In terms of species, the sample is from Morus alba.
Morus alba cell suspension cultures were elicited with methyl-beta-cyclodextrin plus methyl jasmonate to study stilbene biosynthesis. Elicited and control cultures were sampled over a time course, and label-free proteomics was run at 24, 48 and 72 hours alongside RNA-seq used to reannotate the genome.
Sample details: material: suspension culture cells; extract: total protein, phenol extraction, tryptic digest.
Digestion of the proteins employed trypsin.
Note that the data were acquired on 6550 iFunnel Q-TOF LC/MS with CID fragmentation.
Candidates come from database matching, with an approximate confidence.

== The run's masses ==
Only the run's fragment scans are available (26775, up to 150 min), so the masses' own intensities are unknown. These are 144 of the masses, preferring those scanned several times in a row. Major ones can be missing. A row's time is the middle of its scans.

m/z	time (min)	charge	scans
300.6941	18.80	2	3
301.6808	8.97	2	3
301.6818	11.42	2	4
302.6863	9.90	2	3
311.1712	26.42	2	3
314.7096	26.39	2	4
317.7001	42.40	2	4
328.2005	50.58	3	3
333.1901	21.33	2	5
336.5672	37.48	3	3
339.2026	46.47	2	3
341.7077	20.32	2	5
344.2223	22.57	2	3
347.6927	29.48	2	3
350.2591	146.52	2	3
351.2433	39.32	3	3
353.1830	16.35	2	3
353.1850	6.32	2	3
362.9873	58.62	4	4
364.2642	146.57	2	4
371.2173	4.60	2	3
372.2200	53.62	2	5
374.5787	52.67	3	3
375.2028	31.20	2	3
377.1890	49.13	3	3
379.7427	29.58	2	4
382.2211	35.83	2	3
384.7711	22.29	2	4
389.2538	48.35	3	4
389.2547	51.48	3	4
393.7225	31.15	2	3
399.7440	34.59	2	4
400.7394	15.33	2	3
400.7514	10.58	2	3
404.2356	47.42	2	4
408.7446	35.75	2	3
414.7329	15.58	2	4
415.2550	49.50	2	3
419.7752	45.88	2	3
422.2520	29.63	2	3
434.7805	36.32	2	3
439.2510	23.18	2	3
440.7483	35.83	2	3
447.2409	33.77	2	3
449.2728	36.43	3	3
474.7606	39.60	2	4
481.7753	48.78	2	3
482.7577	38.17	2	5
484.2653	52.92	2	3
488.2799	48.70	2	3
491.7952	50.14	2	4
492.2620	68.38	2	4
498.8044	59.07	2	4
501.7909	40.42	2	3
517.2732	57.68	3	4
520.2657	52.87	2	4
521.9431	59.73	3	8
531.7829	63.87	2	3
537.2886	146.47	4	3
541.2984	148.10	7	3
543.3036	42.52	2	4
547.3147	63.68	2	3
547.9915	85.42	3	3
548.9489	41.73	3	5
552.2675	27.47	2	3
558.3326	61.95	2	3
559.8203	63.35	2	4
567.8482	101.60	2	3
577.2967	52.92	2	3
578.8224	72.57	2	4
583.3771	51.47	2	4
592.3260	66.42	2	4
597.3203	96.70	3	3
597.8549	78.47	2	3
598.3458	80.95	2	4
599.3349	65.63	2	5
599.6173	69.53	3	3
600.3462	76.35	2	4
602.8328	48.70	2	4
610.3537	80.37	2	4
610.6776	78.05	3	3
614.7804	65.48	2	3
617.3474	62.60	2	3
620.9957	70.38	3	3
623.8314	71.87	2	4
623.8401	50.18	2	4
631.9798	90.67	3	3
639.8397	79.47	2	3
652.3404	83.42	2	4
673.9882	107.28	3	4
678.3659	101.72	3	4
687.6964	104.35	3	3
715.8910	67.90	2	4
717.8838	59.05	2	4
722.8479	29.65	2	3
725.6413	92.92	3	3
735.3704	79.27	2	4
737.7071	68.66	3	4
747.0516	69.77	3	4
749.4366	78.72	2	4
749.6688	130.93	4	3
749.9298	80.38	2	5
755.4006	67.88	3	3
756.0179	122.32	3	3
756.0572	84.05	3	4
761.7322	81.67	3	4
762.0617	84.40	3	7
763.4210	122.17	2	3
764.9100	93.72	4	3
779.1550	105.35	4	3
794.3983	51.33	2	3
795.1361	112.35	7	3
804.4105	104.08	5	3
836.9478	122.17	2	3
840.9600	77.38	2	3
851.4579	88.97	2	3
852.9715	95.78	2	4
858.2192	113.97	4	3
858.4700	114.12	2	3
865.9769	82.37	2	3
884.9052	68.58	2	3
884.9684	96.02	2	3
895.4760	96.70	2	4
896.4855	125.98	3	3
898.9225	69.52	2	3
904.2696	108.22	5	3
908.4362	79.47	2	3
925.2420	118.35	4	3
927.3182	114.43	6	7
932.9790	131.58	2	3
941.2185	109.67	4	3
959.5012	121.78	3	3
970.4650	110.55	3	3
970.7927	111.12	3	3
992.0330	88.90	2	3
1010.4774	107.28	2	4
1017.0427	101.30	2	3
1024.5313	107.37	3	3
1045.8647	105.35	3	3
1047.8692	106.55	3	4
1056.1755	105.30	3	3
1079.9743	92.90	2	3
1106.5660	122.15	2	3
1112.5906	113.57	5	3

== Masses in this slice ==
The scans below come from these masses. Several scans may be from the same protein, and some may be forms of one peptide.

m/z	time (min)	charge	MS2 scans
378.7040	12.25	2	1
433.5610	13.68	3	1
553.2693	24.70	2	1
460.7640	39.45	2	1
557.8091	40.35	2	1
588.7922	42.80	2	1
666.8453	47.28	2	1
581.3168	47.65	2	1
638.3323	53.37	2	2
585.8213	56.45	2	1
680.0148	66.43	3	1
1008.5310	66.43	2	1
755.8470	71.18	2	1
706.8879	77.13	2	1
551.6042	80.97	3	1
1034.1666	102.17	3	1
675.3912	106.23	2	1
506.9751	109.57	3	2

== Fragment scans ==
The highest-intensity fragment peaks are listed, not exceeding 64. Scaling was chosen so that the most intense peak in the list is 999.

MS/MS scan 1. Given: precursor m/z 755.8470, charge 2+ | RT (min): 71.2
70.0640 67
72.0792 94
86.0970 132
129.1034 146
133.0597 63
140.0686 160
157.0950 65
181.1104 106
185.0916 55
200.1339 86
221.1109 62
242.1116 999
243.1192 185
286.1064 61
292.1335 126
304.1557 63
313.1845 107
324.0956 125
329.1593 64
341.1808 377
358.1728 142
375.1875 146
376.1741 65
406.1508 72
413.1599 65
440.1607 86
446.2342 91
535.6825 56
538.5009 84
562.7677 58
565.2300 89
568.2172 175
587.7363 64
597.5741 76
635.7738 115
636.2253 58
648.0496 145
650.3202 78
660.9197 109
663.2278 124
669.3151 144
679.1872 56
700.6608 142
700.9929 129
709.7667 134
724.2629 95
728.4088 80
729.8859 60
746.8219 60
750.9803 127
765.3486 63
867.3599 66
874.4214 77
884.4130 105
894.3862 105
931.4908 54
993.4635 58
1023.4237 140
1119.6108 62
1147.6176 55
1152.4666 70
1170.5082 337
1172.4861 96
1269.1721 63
Ion assignments: 304.1557 = y2+ +ER; 446.2342 = y4+ +AA; 650.3202 = y6+ +GF; 765.3486 = y7+ +D; 894.3862 = y8+ +E; 1023.4237 = y9+ +E; 1170.5082 = y10+ +F; 185.0916 = b2+ +[Acetyl]-AA; 242.1116 = b3+ +G; 341.1808 = b4+ +V; 358.1728 = y3-NH3+; 1152.4666 = y10-H2O+; 157.0950 = a2+; 313.1845 = a4+; 746.8219 = prec-H2O++; 72.0792 = imm. V
Peptide: [Acetyl]-AAGVFEEDGFAAER (0.99)
Source protein: Inosine-5'-monophosphate dehydrogenase (L484_019247, W9RD41, Morus notabilis)

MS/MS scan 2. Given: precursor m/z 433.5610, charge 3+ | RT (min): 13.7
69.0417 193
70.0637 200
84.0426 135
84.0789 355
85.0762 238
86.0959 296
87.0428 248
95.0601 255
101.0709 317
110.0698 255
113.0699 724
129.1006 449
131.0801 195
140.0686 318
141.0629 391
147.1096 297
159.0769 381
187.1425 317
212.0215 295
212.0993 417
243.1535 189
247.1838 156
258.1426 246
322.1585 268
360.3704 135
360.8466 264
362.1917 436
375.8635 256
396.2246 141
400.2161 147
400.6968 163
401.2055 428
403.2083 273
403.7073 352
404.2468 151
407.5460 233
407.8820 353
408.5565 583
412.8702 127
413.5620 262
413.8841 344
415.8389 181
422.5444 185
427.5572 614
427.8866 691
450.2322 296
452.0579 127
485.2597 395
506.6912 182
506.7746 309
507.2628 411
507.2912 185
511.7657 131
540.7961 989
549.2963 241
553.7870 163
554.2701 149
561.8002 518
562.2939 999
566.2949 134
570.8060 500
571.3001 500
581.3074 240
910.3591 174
Ion assignments: 400.6968 = y6++; 450.2322 = y7++ +V; 506.7746 = y8++ +L; 570.8060 = y9++ +Q; 159.0769 = b2+ +GT; 400.2161 = b4+ +QL; 362.1917 = b7++ +VHS; 129.1006 = y1-H2O+; 258.1426 = y2-H2O+; 561.8002 = y9-H2O++; 562.2939 = y9-NH3++; 131.0801 = a2+; 427.5572 = prec-H2O+++; 427.8866 = prec-NH3+++; 86.0959 = imm. L/I; 101.0709 = imm. Q; 110.0698 = imm. H
Peptide: GTQLVHSEK[Carbamyl]EK (0.55); GTQLVHSEKEK[Carbamyl] (0.15); anything else (0.30)
Source protein: glutathione transferase (L484_009076, W9QLQ7, Morus notabilis), if the peptide is right

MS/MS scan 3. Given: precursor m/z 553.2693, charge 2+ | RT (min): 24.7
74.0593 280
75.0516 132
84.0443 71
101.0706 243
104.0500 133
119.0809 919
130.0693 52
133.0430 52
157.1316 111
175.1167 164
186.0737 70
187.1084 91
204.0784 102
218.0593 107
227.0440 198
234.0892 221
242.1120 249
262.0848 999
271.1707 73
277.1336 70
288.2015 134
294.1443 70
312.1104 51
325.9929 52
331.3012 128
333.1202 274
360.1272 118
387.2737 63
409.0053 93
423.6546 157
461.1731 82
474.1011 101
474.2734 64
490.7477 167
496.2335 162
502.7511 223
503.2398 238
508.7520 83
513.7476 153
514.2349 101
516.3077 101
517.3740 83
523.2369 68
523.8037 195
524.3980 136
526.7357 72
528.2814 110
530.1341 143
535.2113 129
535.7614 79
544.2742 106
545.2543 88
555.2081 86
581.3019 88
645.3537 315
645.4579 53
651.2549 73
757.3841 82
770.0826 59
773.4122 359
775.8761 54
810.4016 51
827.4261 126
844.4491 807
Ion assignments: 175.1167 = y1+ +R; 288.2015 = y2+ +L; 387.2737 = y3+ +V; 516.3077 = y4+ +E; 645.3537 = y5+ +E; 773.4122 = y6+ +Q; 844.4491 = y7+ +A; 502.7511 = y8++ +C[Carbamidomethyl]; 262.0848 = b2+ +TC[Carbamidomethyl]; 333.1202 = b3+ +A; 461.1731 = b4+ +Q; 827.4261 = y7-NH3+; 74.0593 = a1+; 234.0892 = a2+; 84.0443 = imm. E-H2O; 101.0706 = imm. Q; 133.0430 = imm. C(cam)
Peptide: TC[Carbamidomethyl]AQEEVLR (0.99)
Source protein: DUF642 domain-containing protein (L484_003208, W9RT32, Morus notabilis)

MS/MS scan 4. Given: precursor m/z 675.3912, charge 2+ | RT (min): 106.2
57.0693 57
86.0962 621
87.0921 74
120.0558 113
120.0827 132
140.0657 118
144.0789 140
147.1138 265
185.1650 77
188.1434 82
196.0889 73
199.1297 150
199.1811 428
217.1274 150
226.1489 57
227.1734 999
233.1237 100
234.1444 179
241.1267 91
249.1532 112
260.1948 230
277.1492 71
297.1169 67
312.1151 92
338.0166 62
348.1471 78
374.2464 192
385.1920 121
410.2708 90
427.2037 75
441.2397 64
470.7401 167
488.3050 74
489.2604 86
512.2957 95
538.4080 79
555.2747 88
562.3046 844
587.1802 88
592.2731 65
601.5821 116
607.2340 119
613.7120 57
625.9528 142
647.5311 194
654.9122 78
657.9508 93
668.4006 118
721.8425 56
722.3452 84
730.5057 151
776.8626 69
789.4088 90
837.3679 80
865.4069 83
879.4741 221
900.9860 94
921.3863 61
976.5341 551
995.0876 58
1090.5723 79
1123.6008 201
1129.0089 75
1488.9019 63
Ion assignments: 147.1138 = y1+ +K; 260.1948 = y2+ +I; 488.3050 = y4+ +LD; 879.4741 = y7+ +YLD; 976.5341 = y8+ +P; 1123.6008 = y9+ +F; 562.3046 = y9++; 227.1734 = b2+ +LI; 374.2464 = b3+ +F; 1090.5723 = b9+; 199.1811 = a2+; 86.0962 = imm. L/I; 120.0827 = imm. F
Peptide: LIFPYLDLDIK (0.98)
Source protein: a variant or close relative of Isocitrate dehydrogenase [NADP] (L484_007809, W9REQ0, Morus notabilis)

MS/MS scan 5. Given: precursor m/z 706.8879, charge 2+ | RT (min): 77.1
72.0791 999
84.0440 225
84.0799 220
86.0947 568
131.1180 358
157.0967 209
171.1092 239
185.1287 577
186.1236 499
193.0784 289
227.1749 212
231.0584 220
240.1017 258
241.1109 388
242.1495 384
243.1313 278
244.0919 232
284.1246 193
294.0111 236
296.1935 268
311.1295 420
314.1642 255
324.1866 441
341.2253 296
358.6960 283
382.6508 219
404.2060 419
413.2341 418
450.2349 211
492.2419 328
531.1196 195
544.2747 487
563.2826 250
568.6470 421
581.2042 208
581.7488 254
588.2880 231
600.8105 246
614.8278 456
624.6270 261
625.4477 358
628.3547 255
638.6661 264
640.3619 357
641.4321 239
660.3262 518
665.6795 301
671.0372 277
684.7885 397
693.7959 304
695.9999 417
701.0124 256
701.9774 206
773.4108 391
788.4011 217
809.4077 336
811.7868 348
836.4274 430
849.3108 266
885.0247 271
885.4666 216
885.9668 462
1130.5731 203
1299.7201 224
Ion assignments: 660.3262 = y6+; 773.4108 = y7+ +I; 614.8278 = y11++; 185.1287 = b2+ +LA; 413.2341 = b4+ +VE; 640.3619 = b6+ +NI; 72.0791 = imm. V; 84.0440 = imm. E-H2O; 84.0799 = imm. K-NH3; 86.0947 = imm. L/I
Peptide: LAVENIINAVDNK (0.25); anything else (0.75)
Source protein: Putative S-adenosylmethionine-dependent methyltransferase (L484_019320, W9QWN6, Morus notabilis), if the peptide is right

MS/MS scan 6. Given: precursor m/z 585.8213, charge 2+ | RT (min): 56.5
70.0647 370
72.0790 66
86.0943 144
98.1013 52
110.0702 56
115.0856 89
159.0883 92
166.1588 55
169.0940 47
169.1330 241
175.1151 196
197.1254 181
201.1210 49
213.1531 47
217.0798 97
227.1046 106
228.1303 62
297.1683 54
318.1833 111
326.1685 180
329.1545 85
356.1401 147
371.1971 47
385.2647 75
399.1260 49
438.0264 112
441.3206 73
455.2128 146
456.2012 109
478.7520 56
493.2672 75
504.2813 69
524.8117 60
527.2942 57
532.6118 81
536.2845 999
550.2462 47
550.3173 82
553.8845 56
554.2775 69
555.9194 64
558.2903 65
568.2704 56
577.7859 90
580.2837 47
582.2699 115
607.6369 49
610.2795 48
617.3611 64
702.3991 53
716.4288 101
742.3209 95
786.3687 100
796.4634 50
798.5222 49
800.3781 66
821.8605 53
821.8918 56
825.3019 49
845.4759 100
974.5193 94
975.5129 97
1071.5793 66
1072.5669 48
Ion assignments: 504.2813 = y4+; 617.3611 = y5+ +L; 716.4288 = y6+ +V; 845.4759 = y7+ +E; 974.5193 = y8+ +E; 1071.5793 = y9+ +P; 536.2845 = y9++; 197.1254 = b2+ +VP; 326.1685 = b3+ +E; 455.2128 = b4+ +E; 554.2775 = b5+ +V; 478.7520 = y8-H2O++; 169.1330 = a2+; 201.1210 = SI internal; 217.0798 = ES internal; 70.0647 = imm. P; 72.0790 = imm. V; 86.0943 = imm. L/I
Peptide: VPEEVLESIR (0.99)
Source protein: Isocitrate dehydrogenase [NAD] regulatory subunit 1 (L484_006591, W9S8T8, Morus notabilis)

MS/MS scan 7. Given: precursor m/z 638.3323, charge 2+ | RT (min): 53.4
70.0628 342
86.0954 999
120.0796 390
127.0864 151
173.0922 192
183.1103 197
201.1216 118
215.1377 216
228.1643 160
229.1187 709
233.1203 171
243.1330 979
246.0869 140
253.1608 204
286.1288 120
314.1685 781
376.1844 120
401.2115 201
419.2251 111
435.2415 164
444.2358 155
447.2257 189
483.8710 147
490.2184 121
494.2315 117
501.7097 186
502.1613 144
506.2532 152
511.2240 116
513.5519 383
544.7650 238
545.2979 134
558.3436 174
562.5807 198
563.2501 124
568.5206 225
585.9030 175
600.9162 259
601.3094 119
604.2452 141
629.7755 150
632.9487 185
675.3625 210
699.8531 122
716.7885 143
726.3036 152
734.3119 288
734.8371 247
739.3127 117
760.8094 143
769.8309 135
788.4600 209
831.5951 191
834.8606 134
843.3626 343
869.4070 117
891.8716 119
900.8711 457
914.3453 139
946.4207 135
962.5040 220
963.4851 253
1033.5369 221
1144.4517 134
Ion assignments: -
Peptide: not identified

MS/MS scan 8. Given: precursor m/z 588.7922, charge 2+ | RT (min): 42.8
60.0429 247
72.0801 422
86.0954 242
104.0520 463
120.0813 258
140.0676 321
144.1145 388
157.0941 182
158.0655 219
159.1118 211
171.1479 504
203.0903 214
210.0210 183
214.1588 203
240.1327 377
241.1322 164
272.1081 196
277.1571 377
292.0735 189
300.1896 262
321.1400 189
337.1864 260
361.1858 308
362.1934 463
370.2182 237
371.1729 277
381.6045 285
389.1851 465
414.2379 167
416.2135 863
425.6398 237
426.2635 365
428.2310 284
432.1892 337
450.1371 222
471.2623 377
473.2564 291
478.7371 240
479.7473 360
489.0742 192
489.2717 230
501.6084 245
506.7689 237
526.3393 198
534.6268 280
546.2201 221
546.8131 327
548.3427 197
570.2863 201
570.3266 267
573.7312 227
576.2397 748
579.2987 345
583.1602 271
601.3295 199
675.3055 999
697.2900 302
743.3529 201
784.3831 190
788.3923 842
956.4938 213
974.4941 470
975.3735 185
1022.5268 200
Ion assignments: 416.2135 = y4+; 576.2397 = y5+ +C[Carbamidomethyl]; 675.3055 = y6+ +V; 788.3923 = y7+ +L; 974.4941 = y9+ +SV; 389.1851 = b4+; 601.3295 = b6+ +LV; 956.4938 = y9-H2O+; 478.7371 = y9-H2O++; 272.1081 = b3-H2O+; 371.1729 = b4-H2O+; 743.3529 = b7-H2O+; 361.1858 = a4+; 300.1896 = SVL internal; 60.0429 = imm. S; 72.0801 = imm. V; 86.0954 = imm. L/I; 104.0520 = imm. M
Peptide: MASVLVC[Carbamidomethyl]PDGK (0.99)
Source protein: Isocitrate dehydrogenase [NADP] (L484_007809, W9REQ0, Morus notabilis)

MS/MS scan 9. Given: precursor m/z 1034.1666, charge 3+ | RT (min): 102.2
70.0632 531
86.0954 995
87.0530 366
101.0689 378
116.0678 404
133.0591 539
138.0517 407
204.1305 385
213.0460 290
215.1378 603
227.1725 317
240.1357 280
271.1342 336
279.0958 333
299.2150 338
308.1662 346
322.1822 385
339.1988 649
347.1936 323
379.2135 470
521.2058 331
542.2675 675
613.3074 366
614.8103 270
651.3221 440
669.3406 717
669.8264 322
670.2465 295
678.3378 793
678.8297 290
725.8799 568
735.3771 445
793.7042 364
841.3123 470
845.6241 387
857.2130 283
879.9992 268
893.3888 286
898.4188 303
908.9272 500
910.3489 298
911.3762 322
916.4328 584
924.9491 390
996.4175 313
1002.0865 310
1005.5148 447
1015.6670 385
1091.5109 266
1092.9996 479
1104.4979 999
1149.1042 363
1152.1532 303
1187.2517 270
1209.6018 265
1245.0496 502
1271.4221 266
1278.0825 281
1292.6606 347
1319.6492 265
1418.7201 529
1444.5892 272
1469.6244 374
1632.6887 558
Ion assignments: 322.1822 = y2+ +FR; 379.2135 = y3+ +G; 542.2675 = y4+ +Y; 613.3074 = y5+ +A; 1104.4979 = y10+; 1469.6244 = y13+ +DSY; 1632.6887 = y14+ +Y; 1092.9996 = y19++; 916.4328 = b10+; 240.1357 = b3-H2O+; 898.4188 = b10-H2O+; 339.1988 = PLQ internal; 70.0632 = imm. P; 86.0954 = imm. L/I; 101.0689 = imm. Q
Peptide: VSASGQTGDLPLQTLYDSYGGDVYAYGFR (0.90)
Source protein: DUF642 domain-containing protein (L484_003208, W9RT32, Morus notabilis)

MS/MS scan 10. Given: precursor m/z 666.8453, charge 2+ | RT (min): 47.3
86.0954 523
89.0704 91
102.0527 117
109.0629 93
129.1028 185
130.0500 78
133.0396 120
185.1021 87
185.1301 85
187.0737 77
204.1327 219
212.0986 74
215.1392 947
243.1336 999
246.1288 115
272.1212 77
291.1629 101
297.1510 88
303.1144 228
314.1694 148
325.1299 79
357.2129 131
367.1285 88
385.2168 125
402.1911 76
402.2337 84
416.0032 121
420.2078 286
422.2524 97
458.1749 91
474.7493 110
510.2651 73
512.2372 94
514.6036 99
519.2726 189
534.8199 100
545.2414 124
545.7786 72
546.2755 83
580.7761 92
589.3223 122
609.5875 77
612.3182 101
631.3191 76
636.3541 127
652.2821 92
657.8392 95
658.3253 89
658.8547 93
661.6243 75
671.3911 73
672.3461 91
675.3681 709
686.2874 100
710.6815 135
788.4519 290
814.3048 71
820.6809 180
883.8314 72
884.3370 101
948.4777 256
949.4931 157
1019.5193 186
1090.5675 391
Ion assignments: 204.1327 = y2+ +GK; 291.1629 = y3+ +S; 420.2078 = y4+ +E; 519.2726 = y5+ +V; 675.3681 = y7+ +GV; 788.4519 = y8+ +I; 948.4777 = y9+ +C[Carbamidomethyl]; 474.7493 = y9++; 1019.5193 = y10+ +A; 510.2651 = y10++; 1090.5675 = y11+ +A; 545.7786 = y11++; 243.1336 = b2+ +LE; 314.1694 = b3+ +A; 545.2414 = b5+ +AC[Carbamidomethyl]; 658.3253 = b6+ +I; 129.1028 = y1-H2O+; 402.1911 = y4-H2O+; 215.1392 = a2+; 657.8392 = prec-H2O++; 303.1144 = AAC[Carbamidomethyl] internal; 86.0954 = imm. L/I; 546.2755 = y11++ iso1
Peptide: LEAAC[Carbamidomethyl]IGVVESGK (0.99)
Source protein: Isocitrate dehydrogenase [NADP] (L484_007809, W9REQ0, Morus notabilis)

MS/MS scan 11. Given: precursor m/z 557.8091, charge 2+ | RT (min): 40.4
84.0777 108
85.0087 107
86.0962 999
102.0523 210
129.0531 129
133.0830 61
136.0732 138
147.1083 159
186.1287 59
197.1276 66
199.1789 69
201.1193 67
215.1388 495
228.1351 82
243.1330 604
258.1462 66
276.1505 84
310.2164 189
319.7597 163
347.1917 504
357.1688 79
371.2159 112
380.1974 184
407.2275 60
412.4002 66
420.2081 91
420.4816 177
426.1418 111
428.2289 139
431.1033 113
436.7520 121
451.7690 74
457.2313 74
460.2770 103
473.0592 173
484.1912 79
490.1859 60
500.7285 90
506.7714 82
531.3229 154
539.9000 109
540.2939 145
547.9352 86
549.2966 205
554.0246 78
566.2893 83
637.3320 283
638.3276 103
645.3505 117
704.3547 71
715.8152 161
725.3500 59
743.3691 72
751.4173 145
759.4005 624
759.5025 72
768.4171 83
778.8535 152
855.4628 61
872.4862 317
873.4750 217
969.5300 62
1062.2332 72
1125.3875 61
Ion assignments: 276.1505 = y2+ +EK; 347.1917 = y3+ +A; 460.2770 = y4+ +I; 531.3229 = y5+ +A; 645.3505 = y6+ +N; 759.4005 = y7+ +N; 380.1974 = y7++; 872.4862 = y8+ +I; 436.7520 = y8++; 243.1330 = b2+ +EL; 768.4171 = b7+; 258.1462 = y2-H2O+; 855.4628 = y8-NH3+; 428.2289 = y8-NH3++; 566.2893 = b5-H2O+; 637.3320 = b6-H2O+; 215.1388 = a2+; 549.2966 = prec-NH3++; 228.1351 = IN internal; 86.0962 = imm. L/I
Peptide: ELINNAIAEK (0.99)
Source protein: Putative S-adenosylmethionine-dependent methyltransferase (L484_019320, W9QWN6, Morus notabilis)

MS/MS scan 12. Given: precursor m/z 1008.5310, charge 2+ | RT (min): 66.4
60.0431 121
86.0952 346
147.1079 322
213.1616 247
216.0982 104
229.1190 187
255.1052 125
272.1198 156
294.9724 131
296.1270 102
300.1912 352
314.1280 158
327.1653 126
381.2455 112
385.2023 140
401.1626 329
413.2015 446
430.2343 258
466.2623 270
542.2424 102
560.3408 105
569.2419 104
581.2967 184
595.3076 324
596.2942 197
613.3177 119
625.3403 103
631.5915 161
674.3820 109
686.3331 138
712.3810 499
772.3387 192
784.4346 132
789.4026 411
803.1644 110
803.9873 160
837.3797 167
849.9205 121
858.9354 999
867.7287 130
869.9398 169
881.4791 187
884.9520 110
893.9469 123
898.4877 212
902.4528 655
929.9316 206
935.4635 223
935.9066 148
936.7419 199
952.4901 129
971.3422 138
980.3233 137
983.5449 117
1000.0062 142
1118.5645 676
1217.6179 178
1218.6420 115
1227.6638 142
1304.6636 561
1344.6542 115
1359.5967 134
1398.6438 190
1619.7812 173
Ion assignments: 560.3408 = y5+; 674.3820 = y7+ +GG; 789.4026 = y8+ +D; 1118.5645 = y11+ +DTI; 1217.6179 = y12+ +V; 1304.6636 = y13+ +S; 858.9354 = y17++; 902.4528 = y18++ +S; 213.1616 = b2+ +LV; 300.1912 = b3+ +S; 613.3177 = b6+ +PSE; 712.3810 = b7+ +V; 898.4877 = b9+ +SV; 1227.6638 = b12+ +DTI; 849.9205 = y17-H2O++; 893.9469 = y18-NH3++; 466.2623 = b5-H2O+; 595.3076 = b6-H2O+; 1000.0062 = prec-NH3++; 216.0982 = NT internal; 229.1190 = EV internal; 401.1626 = SPSE internal; 413.2015 = PSEV internal; 60.0431 = imm. S; 86.0952 = imm. L/I
Peptide: LVSPSEVSVDTIDGGNTVVK (0.99)
Source protein: Dihydrolipoyl dehydrogenase (L484_026150, W9R882, Morus notabilis)

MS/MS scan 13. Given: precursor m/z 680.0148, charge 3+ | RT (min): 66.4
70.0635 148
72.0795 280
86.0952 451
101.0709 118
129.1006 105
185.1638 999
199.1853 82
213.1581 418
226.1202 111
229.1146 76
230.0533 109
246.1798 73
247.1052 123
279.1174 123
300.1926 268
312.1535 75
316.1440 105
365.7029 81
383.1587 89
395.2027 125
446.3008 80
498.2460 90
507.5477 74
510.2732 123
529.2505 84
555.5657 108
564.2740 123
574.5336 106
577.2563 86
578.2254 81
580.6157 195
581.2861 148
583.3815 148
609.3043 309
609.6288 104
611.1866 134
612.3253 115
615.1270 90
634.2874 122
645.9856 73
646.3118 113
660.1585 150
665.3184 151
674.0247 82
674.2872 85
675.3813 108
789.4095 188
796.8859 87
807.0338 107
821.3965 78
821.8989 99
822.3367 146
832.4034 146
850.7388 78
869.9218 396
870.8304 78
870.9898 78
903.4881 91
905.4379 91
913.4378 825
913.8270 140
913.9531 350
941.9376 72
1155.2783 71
Ion assignments: 246.1798 = y2+ +VK; 446.3008 = y4+ +TV; 789.4095 = y8+; 395.2027 = y8++; 869.9218 = y17++; 913.4378 = y18++ +S; 213.1581 = b2+ +LV; 300.1926 = b3+ +S; 821.3965 = b8+; 129.1006 = y1-H2O+; 185.1638 = a2+; 229.1146 = ID internal; 70.0635 = imm. P; 72.0795 = imm. V; 86.0952 = imm. L/I
Peptide: LVSPSEVSVDTIDGGNTVVK with a sodium ion in place of a proton (+21.982 Da) (unlocalised) (0.40); anything else (0.60)
Source protein: Dihydrolipoyl dehydrogenase (L484_026150, W9R882, Morus notabilis), if the peptide is right

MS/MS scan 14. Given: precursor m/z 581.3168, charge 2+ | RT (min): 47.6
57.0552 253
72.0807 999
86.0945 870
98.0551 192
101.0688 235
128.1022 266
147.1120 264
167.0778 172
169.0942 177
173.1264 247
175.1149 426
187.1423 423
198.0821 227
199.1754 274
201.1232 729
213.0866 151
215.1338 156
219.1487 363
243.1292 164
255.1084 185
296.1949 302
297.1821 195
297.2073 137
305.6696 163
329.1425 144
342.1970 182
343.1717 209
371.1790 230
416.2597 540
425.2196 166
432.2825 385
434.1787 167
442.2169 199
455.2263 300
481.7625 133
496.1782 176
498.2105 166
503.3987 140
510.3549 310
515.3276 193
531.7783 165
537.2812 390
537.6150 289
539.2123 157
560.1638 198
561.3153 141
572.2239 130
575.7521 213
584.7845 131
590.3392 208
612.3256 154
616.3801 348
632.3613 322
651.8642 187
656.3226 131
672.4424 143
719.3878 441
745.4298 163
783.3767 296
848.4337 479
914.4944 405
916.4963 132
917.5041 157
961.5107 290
Ion assignments: 147.1120 = y1+ +K; 432.2825 = y4+ +ATL; 561.3153 = y5+ +E; 632.3613 = y6+ +A; 719.3878 = y7+ +S; 848.4337 = y8+ +E; 961.5107 = y9+ +I; 531.7783 = y10++ +T; 201.1232 = b2+ +VT; 296.1949 = b3-H2O+; 783.3767 = b8-H2O+; 173.1264 = a2+; 72.0807 = imm. V; 86.0945 = imm. L/I
Peptide: VTIESAEATLK (0.90)
Source protein: a variant or close relative of Isocitrate dehydrogenase [NADP] (L484_007809, W9REQ0, Morus notabilis)

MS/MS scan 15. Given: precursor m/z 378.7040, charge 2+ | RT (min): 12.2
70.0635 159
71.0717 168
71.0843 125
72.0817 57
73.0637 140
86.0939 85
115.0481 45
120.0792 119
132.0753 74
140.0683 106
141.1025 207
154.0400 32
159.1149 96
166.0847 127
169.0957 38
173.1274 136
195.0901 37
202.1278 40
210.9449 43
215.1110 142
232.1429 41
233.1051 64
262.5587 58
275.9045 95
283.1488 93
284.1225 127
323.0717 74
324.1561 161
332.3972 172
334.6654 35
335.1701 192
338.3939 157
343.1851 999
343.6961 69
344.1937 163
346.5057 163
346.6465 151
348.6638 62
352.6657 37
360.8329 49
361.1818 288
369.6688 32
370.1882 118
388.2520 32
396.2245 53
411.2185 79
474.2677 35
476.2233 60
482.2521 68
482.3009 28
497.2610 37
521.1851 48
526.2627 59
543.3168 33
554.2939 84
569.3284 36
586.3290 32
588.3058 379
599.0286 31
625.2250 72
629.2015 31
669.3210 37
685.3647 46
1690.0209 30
Ion assignments: 232.1429 = y2+ +GR; 361.1818 = y3+ +E; 474.2677 = y4+ +I; 588.3058 = y5+ +N; 685.3647 = y6+ +P; 343.1851 = y6++; 169.0957 = b2+ +AP; 396.2245 = b4+ +NI; 215.1110 = y2-NH3+; 334.6654 = y6-NH3++; 141.1025 = a2+; 370.1882 = prec-NH3++; 70.0635 = imm. P; 86.0939 = imm. L/I
Peptide: APNIEGR (0.99)
Source protein: Putative S-adenosylmethionine-dependent methyltransferase (L484_019320, W9QWN6, Morus notabilis)

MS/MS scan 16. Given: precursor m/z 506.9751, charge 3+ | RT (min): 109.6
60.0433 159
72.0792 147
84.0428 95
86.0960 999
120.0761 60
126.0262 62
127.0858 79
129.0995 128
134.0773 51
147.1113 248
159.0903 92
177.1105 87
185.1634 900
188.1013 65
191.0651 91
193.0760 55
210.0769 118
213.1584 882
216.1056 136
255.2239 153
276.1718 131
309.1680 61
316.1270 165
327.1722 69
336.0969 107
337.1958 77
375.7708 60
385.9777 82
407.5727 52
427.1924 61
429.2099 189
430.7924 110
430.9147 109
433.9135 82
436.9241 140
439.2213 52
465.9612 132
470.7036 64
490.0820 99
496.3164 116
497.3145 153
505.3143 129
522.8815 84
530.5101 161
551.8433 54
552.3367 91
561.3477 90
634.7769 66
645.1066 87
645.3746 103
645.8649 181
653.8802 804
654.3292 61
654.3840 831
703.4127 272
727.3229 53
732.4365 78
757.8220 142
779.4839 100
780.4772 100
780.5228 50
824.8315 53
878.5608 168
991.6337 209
Ion assignments: 147.1113 = y1+ +K; 779.4839 = y6+; 878.5608 = y7+ +V; 991.6337 = y8+ +L; 496.3164 = y8++; 653.8802 = y10++ +WE; 703.4127 = y11++ +V; 213.1584 = b2+ +LV; 276.1718 = y2-H2O+; 551.8433 = y9-H2O++; 552.3367 = y9-NH3++; 645.3746 = y10-NH3++; 185.1634 = a2+; 316.1270 = WE internal; 429.2099 = WEL internal; 72.0792 = imm. V; 84.0428 = imm. E-H2O; 86.0960 = imm. L/I; 159.0903 = imm. W; 654.3840 = y10++ iso1
Peptide: LVWELVFKPLFK (0.99)
Source protein: glutathione transferase (L484_009076, W9QLQ7, Morus notabilis)

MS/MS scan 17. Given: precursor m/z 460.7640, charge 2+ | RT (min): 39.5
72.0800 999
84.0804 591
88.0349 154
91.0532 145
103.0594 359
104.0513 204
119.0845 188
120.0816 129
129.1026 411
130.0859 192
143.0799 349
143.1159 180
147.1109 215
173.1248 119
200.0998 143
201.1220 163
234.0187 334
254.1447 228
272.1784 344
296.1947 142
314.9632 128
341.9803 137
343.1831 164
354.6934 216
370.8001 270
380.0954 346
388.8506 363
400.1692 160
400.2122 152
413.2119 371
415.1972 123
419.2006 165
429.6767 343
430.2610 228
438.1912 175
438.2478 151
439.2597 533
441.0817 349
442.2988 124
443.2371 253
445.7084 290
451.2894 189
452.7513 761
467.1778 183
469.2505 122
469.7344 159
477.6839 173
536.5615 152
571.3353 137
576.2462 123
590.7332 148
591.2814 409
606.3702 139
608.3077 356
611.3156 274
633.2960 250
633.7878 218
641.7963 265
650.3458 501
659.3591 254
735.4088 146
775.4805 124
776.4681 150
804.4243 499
Ion assignments: -
Peptide: no confident match

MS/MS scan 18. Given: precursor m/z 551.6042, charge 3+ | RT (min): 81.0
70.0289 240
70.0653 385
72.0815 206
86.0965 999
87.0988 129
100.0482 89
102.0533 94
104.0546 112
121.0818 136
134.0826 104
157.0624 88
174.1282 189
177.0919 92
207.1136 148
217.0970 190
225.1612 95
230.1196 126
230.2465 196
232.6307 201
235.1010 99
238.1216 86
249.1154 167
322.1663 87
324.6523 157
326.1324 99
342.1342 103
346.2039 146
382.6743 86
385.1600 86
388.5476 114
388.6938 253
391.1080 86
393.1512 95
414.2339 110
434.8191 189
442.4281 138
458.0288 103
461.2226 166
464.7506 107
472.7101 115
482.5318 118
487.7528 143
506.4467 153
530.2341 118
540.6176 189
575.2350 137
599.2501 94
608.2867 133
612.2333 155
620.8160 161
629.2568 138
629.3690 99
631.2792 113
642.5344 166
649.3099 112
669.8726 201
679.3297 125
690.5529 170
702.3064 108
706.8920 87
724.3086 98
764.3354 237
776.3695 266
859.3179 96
Ion assignments: 346.2039 = y3+ +AQK; 608.2867 = y5+ +MM; 776.3695 = y7+ +PA; 649.3099 = b6+; 764.3354 = b7+ +D; 217.0970 = b2-H2O+; 207.1136 = a2+; 70.0653 = imm. P; 72.0815 = imm. V; 86.0965 = imm. L/I; 102.0533 = imm. E; 87.0988 = imm. L/I iso1
Peptide: FSSVEVDLPAMMAQK (0.90)
Source protein: Dihydrolipoyl dehydrogenase (L484_026150, W9R882, Morus notabilis)

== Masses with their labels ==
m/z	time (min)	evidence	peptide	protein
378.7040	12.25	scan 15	APNIEGR	Putative S-adenosylmethionine-dependent methyltransferase (W9QWN6)
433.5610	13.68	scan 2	GTQLVHSEK[Carbamyl]EK (uncertain)	glutathione transferase (W9QLQ7), if the peptide is right
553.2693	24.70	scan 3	TC[Carbamidomethyl]AQEEVLR	DUF642 domain-containing protein (W9RT32)
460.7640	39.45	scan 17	unassigned	-
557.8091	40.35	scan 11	ELINNAIAEK	Putative S-adenosylmethionine-dependent methyltransferase (W9QWN6)
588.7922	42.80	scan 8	MASVLVC[Carbamidomethyl]PDGK	Isocitrate dehydrogenase [NADP] (W9REQ0)
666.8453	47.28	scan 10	LEAAC[Carbamidomethyl]IGVVESGK	Isocitrate dehydrogenase [NADP] (W9REQ0)
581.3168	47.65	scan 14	VTIESAEATLK	a variant or close relative of Isocitrate dehydrogenase [NADP] (W9REQ0)
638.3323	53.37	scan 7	unassigned	-
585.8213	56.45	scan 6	VPEEVLESIR	Isocitrate dehydrogenase [NAD] regulatory subunit 1 (W9S8T8)
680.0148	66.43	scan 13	LVSPSEVSVDTIDGGNTVVK plus a sodium ion in place of a proton (+21.982 Da), site not determined (only a guess)	Dihydrolipoyl dehydrogenase (W9R882), if the peptide is right
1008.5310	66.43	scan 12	LVSPSEVSVDTIDGGNTVVK	Dihydrolipoyl dehydrogenase (W9R882)
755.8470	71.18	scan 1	[Acetyl]-AAGVFEEDGFAAER	Inosine-5'-monophosphate dehydrogenase (W9RD41)
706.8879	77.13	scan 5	LAVENIINAVDNK (only a guess)	Putative S-adenosylmethionine-dependent methyltransferase (W9QWN6), if the peptide is right
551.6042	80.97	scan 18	FSSVEVDLPAMMAQK	Dihydrolipoyl dehydrogenase (W9R882)
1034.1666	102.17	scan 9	VSASGQTGDLPLQTLYDSYGGDVYAYGFR	DUF642 domain-containing protein (W9RT32)
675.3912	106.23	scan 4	LIFPYLDLDIK	a variant or close relative of Isocitrate dehydrogenase [NADP] (W9REQ0)
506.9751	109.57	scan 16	LVWELVFKPLFK	glutathione transferase (W9QLQ7)

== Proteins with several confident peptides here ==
- Scans 3 and 9: 2 peptides of DUF642 domain-containing protein (L484_003208, W9RT32, Morus notabilis). These scans cover residues 124-161 of its 376 residues.
- Scans 4, 8, 10 and 14: 4 peptides of Isocitrate dehydrogenase [NADP] (L484_007809, W9REQ0, Morus notabilis) or of its close relatives.
- Scans 11 and 15: 2 peptides of Putative S-adenosylmethionine-dependent methyltransferase (L484_019320, W9QWN6, Morus notabilis). These scans cover residues 26-35 and 147-153 of its 349 residues. Scan 5 may belong here too.
- Scans 12 and 18: 2 peptides of Dihydrolipoyl dehydrogenase (L484_026150, W9R882, Morus notabilis). These scans cover residues 108-122 and 151-170 of its 501 residues. Scan 13 may belong here too.